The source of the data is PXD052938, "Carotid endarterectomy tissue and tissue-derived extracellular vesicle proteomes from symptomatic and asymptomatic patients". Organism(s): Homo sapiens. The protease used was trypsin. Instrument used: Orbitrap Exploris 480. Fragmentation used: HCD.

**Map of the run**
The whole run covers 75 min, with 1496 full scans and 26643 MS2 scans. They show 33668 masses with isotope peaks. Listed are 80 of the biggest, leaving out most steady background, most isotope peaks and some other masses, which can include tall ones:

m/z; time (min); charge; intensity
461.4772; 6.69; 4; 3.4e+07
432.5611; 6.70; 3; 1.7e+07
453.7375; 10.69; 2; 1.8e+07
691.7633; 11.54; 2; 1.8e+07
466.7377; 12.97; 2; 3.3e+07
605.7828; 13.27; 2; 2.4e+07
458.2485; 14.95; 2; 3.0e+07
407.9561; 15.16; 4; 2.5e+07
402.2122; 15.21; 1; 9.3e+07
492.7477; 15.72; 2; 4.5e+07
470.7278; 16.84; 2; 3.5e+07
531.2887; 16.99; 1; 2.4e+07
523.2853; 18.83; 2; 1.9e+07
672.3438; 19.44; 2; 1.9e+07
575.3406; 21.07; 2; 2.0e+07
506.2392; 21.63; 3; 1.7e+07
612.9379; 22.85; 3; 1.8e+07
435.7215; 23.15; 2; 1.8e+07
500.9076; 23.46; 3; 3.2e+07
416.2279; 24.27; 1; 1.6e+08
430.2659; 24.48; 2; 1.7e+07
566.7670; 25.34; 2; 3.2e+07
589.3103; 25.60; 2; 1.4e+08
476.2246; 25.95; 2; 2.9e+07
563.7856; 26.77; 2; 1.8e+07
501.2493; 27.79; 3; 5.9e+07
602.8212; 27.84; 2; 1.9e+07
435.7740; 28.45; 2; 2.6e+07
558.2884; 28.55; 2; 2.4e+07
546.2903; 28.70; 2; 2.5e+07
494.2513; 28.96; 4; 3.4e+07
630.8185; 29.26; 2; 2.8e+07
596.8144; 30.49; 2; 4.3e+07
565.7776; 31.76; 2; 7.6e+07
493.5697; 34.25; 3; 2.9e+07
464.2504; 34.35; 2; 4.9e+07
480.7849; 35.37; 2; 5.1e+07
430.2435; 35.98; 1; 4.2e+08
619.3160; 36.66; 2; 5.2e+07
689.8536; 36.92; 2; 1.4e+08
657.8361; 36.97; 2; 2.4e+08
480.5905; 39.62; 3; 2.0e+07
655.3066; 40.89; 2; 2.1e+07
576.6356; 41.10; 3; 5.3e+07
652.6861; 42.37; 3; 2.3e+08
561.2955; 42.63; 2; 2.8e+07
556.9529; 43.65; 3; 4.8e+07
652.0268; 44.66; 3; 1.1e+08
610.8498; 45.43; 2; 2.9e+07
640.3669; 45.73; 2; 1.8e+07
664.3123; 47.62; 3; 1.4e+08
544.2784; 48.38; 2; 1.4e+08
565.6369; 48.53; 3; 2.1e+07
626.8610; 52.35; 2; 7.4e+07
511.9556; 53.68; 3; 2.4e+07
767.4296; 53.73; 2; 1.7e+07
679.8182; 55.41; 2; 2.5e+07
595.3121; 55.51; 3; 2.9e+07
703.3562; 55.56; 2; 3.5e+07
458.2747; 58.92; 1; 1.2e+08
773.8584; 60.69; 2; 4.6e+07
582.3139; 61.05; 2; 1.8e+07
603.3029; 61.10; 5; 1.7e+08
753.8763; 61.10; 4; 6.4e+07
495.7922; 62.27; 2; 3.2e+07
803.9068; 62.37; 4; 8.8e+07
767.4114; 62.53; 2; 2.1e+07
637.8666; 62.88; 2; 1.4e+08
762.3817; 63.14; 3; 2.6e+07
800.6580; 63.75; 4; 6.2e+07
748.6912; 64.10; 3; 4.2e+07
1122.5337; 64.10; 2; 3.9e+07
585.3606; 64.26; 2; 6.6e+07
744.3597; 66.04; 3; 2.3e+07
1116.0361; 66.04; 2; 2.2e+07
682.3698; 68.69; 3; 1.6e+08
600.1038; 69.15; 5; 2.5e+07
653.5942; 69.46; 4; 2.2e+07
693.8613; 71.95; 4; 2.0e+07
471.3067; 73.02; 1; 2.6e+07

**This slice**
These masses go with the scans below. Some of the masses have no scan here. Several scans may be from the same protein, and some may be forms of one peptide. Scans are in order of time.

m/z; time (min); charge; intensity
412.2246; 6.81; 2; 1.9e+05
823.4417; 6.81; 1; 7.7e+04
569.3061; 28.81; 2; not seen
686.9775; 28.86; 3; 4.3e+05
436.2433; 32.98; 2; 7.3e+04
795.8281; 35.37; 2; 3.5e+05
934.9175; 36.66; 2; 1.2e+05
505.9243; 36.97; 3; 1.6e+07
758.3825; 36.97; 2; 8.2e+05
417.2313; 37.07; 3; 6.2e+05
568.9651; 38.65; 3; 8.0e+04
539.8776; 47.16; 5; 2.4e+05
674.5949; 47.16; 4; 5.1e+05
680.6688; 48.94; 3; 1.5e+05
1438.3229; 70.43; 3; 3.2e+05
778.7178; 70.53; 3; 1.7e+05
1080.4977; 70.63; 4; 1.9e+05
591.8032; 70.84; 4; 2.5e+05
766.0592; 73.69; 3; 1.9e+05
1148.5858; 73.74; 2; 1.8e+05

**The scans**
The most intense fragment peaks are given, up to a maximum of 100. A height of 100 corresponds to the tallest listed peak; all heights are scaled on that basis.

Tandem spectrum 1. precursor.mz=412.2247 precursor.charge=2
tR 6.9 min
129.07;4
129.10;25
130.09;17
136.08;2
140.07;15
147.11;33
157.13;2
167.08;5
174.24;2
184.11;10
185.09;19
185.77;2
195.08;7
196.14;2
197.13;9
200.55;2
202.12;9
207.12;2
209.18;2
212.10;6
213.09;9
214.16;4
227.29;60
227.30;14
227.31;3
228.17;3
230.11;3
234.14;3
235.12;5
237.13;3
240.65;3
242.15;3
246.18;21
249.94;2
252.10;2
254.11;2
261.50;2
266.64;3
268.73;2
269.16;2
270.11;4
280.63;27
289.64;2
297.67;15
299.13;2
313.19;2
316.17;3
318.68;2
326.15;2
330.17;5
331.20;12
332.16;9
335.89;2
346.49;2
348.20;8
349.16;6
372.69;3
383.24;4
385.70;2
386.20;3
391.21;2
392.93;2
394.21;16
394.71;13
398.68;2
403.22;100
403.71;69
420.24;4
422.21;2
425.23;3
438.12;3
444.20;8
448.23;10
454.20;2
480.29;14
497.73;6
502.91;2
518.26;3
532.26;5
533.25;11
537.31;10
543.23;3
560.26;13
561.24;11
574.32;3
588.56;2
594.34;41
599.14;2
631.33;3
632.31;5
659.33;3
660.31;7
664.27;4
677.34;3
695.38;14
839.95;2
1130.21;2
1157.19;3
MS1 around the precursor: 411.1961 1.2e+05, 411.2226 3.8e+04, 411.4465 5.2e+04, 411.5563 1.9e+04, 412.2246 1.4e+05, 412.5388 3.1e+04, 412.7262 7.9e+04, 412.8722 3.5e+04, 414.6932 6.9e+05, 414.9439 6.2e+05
ID: QTGGPHVK
Match confidence: 99%
Assigned peaks: 147.11 y1 | 246.18 y2 | 383.24 y3 | 480.29 y4 | 240.65 y4^2+ | 537.31 y5 | 269.16 y5^2+ | 594.34 y6 | 297.67 y6^2+ | 695.38 y7 | 348.20 y7^2+ | 230.11 b2 | 289.64 b6^2+ | 677.34 b7 | 129.10 y1-H2O | 130.09 y1-NH3 | 228.17 y2-H2O | 212.10 b2-H2O | 213.09 b2-NH3 | 270.11 b3-NH3 | 326.15 b4-H2O | 560.26 b6-H2O | 561.24 b6-NH3 | 280.63 b6-H2O^2+ | 659.33 b7-H2O | 660.31 b7-NH3 | 330.17 b7-H2O^2+ | 202.12 a2 | 403.22 p-H2O^2+ | 403.71 p-NH3^2+ | 207.12 int PH-CO | 235.12 int PH | 237.13 int HV | 349.16 int GGPH | 391.21 int GPHV

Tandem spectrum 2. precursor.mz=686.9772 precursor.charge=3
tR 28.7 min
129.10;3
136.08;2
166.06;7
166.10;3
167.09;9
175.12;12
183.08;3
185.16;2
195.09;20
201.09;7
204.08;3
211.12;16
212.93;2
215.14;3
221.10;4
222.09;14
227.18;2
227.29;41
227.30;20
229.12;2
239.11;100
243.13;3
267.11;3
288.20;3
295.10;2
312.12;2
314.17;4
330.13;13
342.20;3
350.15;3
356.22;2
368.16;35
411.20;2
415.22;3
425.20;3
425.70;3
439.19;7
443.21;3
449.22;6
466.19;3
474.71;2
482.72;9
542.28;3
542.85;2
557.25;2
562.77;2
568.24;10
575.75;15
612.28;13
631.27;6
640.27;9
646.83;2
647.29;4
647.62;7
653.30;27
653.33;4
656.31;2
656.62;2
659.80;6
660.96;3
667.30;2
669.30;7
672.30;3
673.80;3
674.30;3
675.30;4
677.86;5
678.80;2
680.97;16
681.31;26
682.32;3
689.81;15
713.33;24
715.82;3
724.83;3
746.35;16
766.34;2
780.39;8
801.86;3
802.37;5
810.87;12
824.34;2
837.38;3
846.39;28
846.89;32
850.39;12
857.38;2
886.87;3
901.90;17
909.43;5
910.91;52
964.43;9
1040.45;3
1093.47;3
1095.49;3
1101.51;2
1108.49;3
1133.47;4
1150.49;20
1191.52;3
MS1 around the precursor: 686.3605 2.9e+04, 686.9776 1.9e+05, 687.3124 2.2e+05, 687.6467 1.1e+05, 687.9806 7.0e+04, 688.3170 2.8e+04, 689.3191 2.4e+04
ID: unassigned

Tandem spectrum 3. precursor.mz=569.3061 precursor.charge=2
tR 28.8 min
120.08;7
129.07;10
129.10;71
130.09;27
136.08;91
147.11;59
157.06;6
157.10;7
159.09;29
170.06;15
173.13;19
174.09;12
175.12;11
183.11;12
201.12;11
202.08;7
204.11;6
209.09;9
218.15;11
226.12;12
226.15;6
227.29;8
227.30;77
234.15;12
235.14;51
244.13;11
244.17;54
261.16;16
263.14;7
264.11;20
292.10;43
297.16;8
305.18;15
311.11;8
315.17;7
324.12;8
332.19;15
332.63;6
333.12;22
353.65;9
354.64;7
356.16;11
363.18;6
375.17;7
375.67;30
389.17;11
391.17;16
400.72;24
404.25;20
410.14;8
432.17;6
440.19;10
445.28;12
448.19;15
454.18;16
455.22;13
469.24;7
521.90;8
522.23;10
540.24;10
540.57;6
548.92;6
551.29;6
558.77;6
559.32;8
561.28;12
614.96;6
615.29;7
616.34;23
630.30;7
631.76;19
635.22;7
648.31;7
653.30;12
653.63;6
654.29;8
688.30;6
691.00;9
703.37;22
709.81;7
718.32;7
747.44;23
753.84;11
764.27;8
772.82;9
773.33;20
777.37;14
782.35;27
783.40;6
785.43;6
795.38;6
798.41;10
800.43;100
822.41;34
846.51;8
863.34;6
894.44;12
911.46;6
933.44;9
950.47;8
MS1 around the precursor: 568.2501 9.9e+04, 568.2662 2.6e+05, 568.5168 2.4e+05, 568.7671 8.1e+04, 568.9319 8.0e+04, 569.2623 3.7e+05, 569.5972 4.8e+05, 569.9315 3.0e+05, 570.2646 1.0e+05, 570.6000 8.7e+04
ID: N(-17.03)GHVGISFVPK
Match confidence: 70%
Assigned peaks: 147.11 y1 | 244.17 y2 | 747.44 y7 | 846.51 y8 | 292.10 b3 | 391.17 b4 | 448.19 b5 | 561.28 b6 | 648.31 b7 | 795.38 b8 | 894.44 b9 | 129.10 y1-H2O | 130.09 y1-NH3 | 226.15 y2-H2O | 559.32 y5-H2O | 630.30 b7-H2O | 777.37 b8-H2O | 264.11 a3 | 363.18 a4 | 120.08 immonium F

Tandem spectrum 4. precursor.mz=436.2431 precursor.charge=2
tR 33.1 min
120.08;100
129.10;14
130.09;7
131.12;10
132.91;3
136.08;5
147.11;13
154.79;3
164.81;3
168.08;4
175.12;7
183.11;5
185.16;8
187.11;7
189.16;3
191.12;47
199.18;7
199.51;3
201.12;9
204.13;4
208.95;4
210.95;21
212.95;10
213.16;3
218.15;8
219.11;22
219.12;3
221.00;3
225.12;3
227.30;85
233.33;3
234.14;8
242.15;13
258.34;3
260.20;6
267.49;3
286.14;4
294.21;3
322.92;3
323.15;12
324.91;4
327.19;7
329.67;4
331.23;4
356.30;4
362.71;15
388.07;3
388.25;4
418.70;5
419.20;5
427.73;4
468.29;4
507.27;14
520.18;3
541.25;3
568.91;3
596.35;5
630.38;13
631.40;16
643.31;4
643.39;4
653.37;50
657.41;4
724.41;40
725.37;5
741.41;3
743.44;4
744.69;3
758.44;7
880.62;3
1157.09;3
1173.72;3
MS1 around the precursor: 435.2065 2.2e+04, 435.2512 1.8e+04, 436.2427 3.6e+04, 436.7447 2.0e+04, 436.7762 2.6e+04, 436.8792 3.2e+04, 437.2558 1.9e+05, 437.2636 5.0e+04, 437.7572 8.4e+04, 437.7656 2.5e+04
ID: FAGQHIAK
Match confidence: 99%
Assigned peaks: 147.11 y1 | 218.15 y2 | 331.23 y3 | 468.29 y4 | 596.35 y5 | 653.37 y6 | 327.19 y6^2+ | 724.41 y7 | 362.71 y7^2+ | 219.11 b2 | 541.25 b5 | 725.37 b7 | 129.10 y1-H2O | 130.09 y1-NH3 | 201.12 y2-NH3 | 191.12 a2 | 427.73 p-NH3^2+ | 323.15 int GQH | 120.08 immonium F

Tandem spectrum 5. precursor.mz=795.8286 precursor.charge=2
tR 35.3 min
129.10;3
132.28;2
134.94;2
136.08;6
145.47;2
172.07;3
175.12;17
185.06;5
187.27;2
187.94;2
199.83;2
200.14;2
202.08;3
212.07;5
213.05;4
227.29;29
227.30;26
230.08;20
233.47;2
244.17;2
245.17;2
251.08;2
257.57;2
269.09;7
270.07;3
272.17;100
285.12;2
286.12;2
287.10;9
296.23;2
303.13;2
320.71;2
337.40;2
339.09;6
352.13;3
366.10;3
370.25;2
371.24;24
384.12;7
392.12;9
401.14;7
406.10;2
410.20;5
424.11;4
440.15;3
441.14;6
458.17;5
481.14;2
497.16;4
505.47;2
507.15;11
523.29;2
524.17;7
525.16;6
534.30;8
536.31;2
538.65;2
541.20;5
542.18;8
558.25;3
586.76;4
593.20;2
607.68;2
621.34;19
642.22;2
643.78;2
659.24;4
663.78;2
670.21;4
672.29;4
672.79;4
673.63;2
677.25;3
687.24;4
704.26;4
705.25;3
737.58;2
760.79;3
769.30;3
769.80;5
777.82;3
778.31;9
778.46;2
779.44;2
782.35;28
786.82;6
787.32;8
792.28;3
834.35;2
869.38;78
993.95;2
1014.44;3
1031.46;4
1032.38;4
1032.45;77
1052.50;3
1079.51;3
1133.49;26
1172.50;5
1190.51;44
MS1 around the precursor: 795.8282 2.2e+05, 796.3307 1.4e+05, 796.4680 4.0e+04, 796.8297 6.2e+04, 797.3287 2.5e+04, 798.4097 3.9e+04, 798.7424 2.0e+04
ID: none found

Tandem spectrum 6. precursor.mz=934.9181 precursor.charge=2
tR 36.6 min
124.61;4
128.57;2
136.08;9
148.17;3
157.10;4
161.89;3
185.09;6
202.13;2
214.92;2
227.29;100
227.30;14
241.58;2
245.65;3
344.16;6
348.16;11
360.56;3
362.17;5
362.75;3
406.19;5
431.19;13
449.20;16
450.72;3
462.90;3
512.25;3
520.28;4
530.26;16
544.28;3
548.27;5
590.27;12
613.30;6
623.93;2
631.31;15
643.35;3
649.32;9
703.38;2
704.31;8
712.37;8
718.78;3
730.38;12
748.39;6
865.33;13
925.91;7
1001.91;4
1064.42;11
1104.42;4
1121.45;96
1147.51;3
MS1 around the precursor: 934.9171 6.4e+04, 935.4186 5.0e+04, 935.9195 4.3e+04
ID: SPYTVTVGQAC(+57.02)N(+0.98)PSAC(+57.02)R
Match confidence: 75%
Also possible: SPYTVTVGQ(+0.98)AC(+57.02)NPSAC(+57.02)R, 20%
The doubt is over which residue is modified.
Assigned peaks (first sequence): 406.19 y3 | 590.27 y5 | 865.33 y7 | 1064.42 y9 | 1121.45 y10 | 185.09 b2 | 348.16 b3 | 449.20 b4 | 548.27 b5 | 649.32 b6 | 748.39 b7 | 1104.42 y10-NH3 | 431.19 b4-H2O | 530.26 b5-H2O | 631.31 b6-H2O | 730.38 b7-H2O | 1147.51 b11-NH3 | 157.10 a2 | 520.28 a5 | 925.91 p-H2O^2+ | 344.16 int PYT-H2O | 362.17 int PYT | 136.08 immonium Y

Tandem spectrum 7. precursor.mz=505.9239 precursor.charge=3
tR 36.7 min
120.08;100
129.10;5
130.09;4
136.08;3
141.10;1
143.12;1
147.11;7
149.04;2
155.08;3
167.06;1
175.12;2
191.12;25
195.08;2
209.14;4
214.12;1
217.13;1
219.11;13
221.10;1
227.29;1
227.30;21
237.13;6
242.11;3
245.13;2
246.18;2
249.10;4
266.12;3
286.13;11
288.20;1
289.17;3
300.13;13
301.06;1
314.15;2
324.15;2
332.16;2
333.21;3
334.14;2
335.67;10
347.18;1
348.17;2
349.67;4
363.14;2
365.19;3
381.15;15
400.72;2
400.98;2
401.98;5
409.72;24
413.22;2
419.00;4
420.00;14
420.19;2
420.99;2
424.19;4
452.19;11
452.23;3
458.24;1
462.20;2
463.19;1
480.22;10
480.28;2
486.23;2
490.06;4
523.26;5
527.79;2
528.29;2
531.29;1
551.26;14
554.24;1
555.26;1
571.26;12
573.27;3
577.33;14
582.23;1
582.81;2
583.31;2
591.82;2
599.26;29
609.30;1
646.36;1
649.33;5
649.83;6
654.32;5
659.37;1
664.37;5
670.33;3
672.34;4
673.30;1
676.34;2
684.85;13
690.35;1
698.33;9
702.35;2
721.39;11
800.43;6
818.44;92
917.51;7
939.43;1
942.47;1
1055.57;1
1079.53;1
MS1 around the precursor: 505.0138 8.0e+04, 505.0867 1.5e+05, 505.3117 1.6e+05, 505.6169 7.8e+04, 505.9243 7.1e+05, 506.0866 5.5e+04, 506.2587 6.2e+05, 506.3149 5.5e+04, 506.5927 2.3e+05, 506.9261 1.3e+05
ID: FADQHVPGSPFSVK
Match confidence: 99%
Assigned peaks: 147.11 y1 | 246.18 y2 | 333.21 y3 | 480.28 y4 | 577.33 y5 | 289.17 y5^2+ | 664.37 y6 | 721.39 y7 | 818.44 y8 | 409.72 y8^2+ | 917.51 y9 | 527.79 y10^2+ | 591.82 y11^2+ | 649.33 y12^2+ | 684.85 y13^2+ | 219.11 b2 | 334.14 b3 | 462.20 b4 | 599.26 b5 | 300.13 b5^2+ | 698.33 b6 | 349.67 b6^2+ | 939.43 b9 | 129.10 y1-H2O | 130.09 y1-NH3 | 646.36 y6-H2O | 800.43 y8-H2O | 400.72 y8-H2O^2+ | 582.81 y11-H2O^2+ | 583.31 y11-NH3^2+ | 676.34 y13-NH3^2+ | 582.23 b5-NH3 | 191.12 a2 | 571.26 a5 | 670.33 a6 | 155.08 int PG | 209.14 int HV-CO | 217.13 int PF-CO | 237.13 int HV | 242.11 int PGS | 245.13 int PF | 266.12 int QH | 314.15 int SPF-H2O | 332.16 int SPF | 365.19 int QHV | 381.15 int DQH | 452.19 int ADQH | 480.22 int DQHV | 486.23 int PGSPF | 573.27 int PGSPFS | 120.08 immonium F | 649.83 y12^2+ isotope

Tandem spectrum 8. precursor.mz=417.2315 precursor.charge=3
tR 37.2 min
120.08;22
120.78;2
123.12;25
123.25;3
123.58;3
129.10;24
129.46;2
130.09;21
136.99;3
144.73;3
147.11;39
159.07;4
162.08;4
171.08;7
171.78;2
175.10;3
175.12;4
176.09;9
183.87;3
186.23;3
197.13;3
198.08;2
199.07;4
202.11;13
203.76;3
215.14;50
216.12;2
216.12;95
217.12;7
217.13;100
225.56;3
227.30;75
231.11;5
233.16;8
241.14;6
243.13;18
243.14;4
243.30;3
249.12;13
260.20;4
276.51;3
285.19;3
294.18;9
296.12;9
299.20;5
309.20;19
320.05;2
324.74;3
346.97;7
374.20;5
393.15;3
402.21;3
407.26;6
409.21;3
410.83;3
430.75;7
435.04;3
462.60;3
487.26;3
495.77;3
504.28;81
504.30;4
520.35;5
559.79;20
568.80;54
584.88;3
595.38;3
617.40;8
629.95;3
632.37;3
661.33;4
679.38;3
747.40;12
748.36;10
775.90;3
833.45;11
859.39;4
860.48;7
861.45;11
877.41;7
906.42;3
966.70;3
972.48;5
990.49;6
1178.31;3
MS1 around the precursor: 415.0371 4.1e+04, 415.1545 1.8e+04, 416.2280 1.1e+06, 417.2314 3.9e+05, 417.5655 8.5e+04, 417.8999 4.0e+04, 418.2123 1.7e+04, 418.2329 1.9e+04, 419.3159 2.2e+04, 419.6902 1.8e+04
ID: LEFLDRESIK
Match confidence: 99%
Assigned peaks: 147.11 y1 | 260.20 y2 | 632.37 y5 | 747.40 y6 | 374.20 y6^2+ | 860.48 y7 | 430.75 y7^2+ | 504.28 y8^2+ | 568.80 y9^2+ | 243.13 b2 | 990.49 b8 | 129.10 y1-H2O | 130.09 y1-NH3 | 559.79 y9-H2O^2+ | 972.48 b8-H2O | 215.14 a2 | 120.08 immonium F

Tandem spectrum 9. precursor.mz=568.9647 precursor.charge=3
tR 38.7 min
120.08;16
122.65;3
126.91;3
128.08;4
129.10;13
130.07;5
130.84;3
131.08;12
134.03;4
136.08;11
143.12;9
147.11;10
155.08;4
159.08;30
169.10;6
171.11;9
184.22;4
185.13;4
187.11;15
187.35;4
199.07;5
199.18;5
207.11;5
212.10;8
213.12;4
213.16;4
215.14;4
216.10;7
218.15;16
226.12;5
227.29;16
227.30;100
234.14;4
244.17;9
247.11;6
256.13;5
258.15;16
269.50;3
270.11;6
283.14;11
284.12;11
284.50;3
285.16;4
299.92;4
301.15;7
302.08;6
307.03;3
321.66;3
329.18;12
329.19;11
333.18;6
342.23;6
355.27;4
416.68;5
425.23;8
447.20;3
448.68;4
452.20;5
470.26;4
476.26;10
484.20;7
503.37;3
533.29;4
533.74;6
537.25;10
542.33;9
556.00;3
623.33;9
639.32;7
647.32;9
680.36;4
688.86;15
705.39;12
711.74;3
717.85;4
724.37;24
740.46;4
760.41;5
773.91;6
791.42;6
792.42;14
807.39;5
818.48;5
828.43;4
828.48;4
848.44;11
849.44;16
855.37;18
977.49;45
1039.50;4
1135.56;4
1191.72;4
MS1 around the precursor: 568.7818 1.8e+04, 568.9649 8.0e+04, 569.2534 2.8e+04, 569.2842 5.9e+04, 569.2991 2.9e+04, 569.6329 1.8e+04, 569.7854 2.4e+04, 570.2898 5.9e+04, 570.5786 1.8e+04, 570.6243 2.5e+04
ID: TGVAVNK(+58.01)PAEFTVDAK
Match confidence: 75%
Assigned peaks: 147.11 y1 | 218.15 y2 | 333.18 y3 | 533.29 y5 | 680.36 y6 | 977.49 y9 | 639.32 y11^2+ | 688.86 y12^2+ | 724.37 y13^2+ | 773.91 y14^2+ | 159.08 b2 | 258.15 b3 | 329.18 b4 | 129.10 y1-H2O | 131.08 a2 | 285.16 int AVN | 120.08 immonium F

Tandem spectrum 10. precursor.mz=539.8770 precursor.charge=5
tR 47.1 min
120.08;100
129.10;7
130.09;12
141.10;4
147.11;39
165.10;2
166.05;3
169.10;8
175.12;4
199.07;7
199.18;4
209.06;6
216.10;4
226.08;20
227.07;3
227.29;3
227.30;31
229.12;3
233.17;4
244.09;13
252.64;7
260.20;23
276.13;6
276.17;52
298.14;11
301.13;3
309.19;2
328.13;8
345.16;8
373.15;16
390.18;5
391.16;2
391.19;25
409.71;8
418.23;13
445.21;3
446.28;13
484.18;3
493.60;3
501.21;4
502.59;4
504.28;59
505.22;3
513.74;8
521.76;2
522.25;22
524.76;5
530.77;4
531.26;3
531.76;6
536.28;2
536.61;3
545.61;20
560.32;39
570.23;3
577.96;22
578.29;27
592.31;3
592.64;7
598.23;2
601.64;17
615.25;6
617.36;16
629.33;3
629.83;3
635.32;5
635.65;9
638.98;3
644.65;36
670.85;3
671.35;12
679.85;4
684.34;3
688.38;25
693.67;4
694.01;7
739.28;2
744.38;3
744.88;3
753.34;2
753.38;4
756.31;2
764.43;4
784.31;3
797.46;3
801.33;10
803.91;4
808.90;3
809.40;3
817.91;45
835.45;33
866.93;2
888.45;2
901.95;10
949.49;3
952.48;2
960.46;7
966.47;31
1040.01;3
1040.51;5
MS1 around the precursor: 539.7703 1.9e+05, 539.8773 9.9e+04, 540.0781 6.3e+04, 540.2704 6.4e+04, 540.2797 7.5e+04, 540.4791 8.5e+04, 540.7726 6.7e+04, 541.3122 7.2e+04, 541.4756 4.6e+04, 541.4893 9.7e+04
ID: VRVSGQGLHEGHTFEPAEFIIDTR
Match confidence: 99%
Assigned peaks: 175.12 y1 | 276.17 y2 | 391.19 y3 | 504.28 y4 | 252.64 y4^2+ | 617.36 y5 | 309.19 y5^2+ | 764.43 y6 | 797.46 b8 | 629.33 b12^2+ | 679.85 b13^2+ | 753.38 b14^2+ | 502.59 b14^3+ | 817.91 b15^2+ | 545.61 b15^3+ | 577.96 b16^3+ | 901.95 b17^2+ | 601.64 b17^3+ | 966.47 b18^2+ | 644.65 b18^3+ | 1040.01 b19^2+ | 693.67 b19^3+ | 120.08 b2-NH3^2+ | 670.85 b13-H2O^2+ | 744.38 b14-H2O^2+ | 808.90 b15-H2O^2+ | 536.28 p-H2O^5+ | 141.10 int PA-CO | 169.10 int PA | 229.12 int ID | 298.14 int EPA | 445.21 int FEPA | 578.29 b16^3+ isotope | 629.83 b12^2+ isotope | 694.01 b19^3+ isotope | 744.88 b14-H2O^2+ isotope | 809.40 b15-H2O^2+ isotope | 1040.51 b19^2+ isotope

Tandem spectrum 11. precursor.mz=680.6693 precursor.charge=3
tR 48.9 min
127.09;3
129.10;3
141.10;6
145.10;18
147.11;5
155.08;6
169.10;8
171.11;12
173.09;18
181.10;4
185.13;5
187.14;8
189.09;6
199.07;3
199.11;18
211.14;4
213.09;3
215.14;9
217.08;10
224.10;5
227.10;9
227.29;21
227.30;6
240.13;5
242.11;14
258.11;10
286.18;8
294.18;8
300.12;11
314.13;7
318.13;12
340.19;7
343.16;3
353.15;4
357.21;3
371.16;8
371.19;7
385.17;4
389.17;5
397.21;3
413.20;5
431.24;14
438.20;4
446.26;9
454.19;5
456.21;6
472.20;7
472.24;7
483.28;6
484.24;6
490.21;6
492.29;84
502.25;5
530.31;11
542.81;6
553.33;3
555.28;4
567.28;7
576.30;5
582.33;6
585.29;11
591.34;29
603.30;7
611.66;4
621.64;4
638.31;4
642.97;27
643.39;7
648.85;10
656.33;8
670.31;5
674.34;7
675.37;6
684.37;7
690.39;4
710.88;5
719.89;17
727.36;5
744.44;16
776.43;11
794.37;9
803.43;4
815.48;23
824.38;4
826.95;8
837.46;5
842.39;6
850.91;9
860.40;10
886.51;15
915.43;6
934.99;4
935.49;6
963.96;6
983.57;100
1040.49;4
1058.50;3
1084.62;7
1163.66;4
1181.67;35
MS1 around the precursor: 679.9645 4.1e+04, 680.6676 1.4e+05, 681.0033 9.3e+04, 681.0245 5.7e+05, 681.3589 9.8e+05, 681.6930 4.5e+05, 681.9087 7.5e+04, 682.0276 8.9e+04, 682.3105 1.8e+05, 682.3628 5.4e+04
ID: IPEISIQDM(+15.99)TAQVTSPSGK with a sodium ion in place of a proton (+21.982 Da); the site is not settled
Match confidence: 40%
Assigned peaks: 147.11 y1 | 576.30 y6 | 675.37 y7 | 803.43 y8 | 794.37 y15^2+ | 850.91 y16^2+ | 915.43 y17^2+ | 963.96 y18^2+ | 642.97 y18^3+ | 211.14 b2 | 340.19 b3 | 129.10 y1-H2O | 371.19 y4-NH3 | 842.39 y16-NH3^2+

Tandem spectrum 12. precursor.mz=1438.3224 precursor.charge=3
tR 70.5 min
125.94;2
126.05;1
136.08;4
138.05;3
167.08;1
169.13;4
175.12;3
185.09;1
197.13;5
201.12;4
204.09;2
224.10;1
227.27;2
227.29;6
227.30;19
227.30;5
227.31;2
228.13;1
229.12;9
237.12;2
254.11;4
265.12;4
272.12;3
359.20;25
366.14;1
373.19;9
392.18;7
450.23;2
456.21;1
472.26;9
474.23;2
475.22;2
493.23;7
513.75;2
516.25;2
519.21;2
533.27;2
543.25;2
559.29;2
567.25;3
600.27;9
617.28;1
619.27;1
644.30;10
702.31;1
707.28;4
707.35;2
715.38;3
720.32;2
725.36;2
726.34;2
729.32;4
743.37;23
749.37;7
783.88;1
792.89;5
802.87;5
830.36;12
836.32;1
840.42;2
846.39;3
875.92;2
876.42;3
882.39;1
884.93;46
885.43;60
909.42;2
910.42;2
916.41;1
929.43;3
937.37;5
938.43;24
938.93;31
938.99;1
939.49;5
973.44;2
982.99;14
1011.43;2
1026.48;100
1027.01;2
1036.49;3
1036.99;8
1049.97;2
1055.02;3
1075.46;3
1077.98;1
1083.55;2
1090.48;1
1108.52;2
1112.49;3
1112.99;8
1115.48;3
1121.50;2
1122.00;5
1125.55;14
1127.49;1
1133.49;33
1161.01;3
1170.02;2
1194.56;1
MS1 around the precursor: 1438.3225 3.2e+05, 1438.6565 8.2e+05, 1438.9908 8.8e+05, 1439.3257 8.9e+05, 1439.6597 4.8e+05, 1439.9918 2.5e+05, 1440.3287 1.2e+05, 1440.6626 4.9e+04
ID: unassigned

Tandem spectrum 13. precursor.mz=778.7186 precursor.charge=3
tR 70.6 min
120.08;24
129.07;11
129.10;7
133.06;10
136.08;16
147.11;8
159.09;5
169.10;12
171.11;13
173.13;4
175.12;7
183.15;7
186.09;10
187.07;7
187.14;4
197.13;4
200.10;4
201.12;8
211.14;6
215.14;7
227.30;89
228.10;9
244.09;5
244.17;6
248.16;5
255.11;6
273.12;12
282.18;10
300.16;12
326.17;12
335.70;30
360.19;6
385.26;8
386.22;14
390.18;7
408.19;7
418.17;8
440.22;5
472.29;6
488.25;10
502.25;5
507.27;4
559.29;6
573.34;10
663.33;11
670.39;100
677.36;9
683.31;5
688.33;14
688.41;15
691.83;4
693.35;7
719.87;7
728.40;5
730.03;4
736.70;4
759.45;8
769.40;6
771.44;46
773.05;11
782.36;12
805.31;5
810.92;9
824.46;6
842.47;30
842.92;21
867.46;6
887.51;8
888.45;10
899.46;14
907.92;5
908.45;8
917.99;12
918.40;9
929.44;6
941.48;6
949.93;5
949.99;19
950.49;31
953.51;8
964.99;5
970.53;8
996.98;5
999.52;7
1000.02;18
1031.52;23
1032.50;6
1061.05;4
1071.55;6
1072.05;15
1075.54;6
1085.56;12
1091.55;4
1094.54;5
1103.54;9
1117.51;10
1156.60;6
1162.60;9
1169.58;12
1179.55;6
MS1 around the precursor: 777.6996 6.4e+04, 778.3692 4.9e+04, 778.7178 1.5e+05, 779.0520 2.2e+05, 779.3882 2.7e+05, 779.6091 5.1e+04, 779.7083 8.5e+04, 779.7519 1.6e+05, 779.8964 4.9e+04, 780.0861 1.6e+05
ID: none found

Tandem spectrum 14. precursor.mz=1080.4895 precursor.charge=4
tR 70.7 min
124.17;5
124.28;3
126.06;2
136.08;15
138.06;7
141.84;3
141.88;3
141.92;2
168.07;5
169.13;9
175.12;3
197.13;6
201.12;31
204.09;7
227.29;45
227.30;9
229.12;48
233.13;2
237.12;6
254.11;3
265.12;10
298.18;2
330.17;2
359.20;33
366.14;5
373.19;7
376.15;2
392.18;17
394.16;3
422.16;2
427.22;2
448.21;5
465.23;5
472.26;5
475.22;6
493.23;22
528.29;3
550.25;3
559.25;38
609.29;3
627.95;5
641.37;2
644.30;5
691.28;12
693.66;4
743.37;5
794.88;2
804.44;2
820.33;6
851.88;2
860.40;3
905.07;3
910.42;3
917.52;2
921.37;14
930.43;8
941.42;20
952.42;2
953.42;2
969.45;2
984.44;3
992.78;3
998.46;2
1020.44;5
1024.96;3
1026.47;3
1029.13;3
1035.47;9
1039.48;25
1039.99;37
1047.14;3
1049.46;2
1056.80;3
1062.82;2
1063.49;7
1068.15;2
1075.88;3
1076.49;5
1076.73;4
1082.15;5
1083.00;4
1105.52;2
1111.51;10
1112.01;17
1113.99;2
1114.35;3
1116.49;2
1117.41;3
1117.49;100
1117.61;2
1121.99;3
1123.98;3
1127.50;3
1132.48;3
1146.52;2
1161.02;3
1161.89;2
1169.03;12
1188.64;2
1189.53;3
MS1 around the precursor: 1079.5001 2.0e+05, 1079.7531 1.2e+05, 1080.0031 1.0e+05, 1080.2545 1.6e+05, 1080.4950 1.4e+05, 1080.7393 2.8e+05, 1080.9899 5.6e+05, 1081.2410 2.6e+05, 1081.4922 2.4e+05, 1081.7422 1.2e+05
ID: no confident match

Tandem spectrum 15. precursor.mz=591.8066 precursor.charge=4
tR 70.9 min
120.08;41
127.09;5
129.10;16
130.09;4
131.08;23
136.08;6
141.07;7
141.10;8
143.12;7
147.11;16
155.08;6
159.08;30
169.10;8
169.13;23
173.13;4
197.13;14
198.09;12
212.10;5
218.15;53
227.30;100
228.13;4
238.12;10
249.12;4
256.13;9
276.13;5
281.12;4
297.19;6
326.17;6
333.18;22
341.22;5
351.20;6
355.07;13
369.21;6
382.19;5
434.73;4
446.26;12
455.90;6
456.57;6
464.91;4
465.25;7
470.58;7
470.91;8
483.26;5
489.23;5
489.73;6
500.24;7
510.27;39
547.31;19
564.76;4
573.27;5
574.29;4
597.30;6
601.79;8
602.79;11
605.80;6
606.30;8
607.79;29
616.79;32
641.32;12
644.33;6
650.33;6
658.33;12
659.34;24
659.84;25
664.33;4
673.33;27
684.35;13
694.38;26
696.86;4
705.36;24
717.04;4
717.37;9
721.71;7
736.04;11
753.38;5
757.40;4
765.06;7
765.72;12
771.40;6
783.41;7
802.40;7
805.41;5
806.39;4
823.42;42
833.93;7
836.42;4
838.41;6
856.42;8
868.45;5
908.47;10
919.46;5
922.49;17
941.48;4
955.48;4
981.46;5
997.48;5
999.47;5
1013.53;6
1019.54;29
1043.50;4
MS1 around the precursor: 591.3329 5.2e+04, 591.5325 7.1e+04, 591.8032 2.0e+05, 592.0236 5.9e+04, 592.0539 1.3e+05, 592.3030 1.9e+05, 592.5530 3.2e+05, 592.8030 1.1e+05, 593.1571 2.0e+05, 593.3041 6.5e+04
ID: not identified

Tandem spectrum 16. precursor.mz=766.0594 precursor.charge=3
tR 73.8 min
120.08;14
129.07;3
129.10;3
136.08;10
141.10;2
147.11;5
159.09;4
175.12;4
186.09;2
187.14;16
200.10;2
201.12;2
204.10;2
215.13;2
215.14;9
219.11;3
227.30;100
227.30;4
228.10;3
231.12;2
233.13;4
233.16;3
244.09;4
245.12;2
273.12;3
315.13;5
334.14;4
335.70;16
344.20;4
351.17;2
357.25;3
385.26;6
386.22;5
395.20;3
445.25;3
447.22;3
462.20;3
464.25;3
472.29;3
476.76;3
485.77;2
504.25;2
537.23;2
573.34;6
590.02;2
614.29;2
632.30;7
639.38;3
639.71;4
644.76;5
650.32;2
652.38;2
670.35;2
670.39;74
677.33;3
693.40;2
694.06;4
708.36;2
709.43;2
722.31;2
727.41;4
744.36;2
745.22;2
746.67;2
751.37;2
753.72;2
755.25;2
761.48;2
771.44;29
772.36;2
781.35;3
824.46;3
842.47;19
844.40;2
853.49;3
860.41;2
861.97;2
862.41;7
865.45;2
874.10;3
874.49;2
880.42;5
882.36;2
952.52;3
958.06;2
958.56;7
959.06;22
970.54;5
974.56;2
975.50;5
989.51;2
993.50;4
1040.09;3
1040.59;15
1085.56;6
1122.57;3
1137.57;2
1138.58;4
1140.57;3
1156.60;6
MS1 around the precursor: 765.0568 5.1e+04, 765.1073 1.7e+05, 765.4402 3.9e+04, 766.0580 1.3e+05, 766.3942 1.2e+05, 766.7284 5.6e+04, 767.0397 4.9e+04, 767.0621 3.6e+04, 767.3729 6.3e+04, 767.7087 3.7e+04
ID: GAGSYTIMVLFADQATPTSPIR
Match confidence: 99%
Assigned peaks: 175.12 y1 | 385.26 y3 | 472.29 y4 | 573.34 y5 | 670.39 y6 | 335.70 y6^2+ | 771.44 y7 | 386.22 y7^2+ | 842.47 y8 | 970.54 y9 | 485.77 y9^2+ | 1085.56 y10 | 1156.60 y11 | 129.07 b2 | 186.09 b3 | 273.12 b4 | 537.23 b6 | 650.32 b7 | 781.35 b8 | 880.42 b9 | 993.50 b10 | 1140.57 b11 | 652.38 y6-H2O | 824.46 y8-H2O | 952.52 y9-H2O | 476.76 y9-H2O^2+ | 1138.58 y11-H2O | 632.30 b7-H2O | 862.41 b9-H2O | 975.50 b10-H2O | 1122.57 b11-H2O | 245.12 a4 | 187.14 int TI-CO | 200.10 int QA | 215.14 int TI | 219.11 int FA | 231.12 int MV | 244.09 int DQ | 315.13 int ADQ | 334.14 int FAD | 344.20 int IMV | 445.25 int TIMV | 447.22 int LFAD | 462.20 int FADQ | 120.08 immonium F | 136.08 immonium Y

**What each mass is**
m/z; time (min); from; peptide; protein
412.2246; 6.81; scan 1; QTGGPHVK; FLNA
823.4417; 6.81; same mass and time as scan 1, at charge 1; QTGGPHVK; FLNA
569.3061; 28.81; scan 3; N(-17.03)GHVGISFVPK (uncertain); FLNA, if the peptide is right
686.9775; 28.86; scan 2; no label; -
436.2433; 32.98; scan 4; FAGQHIAK; FLNA
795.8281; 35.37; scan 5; no label; -
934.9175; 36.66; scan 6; SPYTVTVGQAC(+57.02)N(+0.98)PSAC(+57.02)R (site uncertain); FLNA
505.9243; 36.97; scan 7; FADQHVPGSPFSVK; FLNA
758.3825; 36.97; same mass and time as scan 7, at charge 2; FADQHVPGSPFSVK; FLNA
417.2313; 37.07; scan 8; LEFLDRESIK; FLNA (or a close relative)
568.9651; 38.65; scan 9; TGVAVNK(+58.01)PAEFTVDAK (uncertain); FLNA, if the peptide is right
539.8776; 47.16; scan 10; VRVSGQGLHEGHTFEPAEFIIDTR; FLNA
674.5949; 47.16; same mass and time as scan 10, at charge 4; VRVSGQGLHEGHTFEPAEFIIDTR; FLNA
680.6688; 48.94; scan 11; IPEISIQDM(+15.99)TAQVTSPSGK plus a sodium ion in place of a proton (+21.982 Da), site not determined (only a guess); FLNA, if the peptide is right
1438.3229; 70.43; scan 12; no label; -
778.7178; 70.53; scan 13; no label; -
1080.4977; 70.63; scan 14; no label; -
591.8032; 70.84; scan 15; no label; -
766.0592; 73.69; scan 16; GAGSYTIMVLFADQATPTSPIR; FLNA
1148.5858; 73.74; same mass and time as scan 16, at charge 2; GAGSYTIMVLFADQATPTSPIR; FLNA

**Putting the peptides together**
- Scans 1, 4, 6, 7, 8, 10 and 16: 7 peptides of Filamin-A (FLNA, P21333). These scans cover residues 111-120, 360-367, 468-484, 842-863, 1287-1294, 2050-2073 and 2120-2133 of its 2647 residues. 1 of the peptides could also come from a close relative. Scans 3, 9 and 11 may belong here too.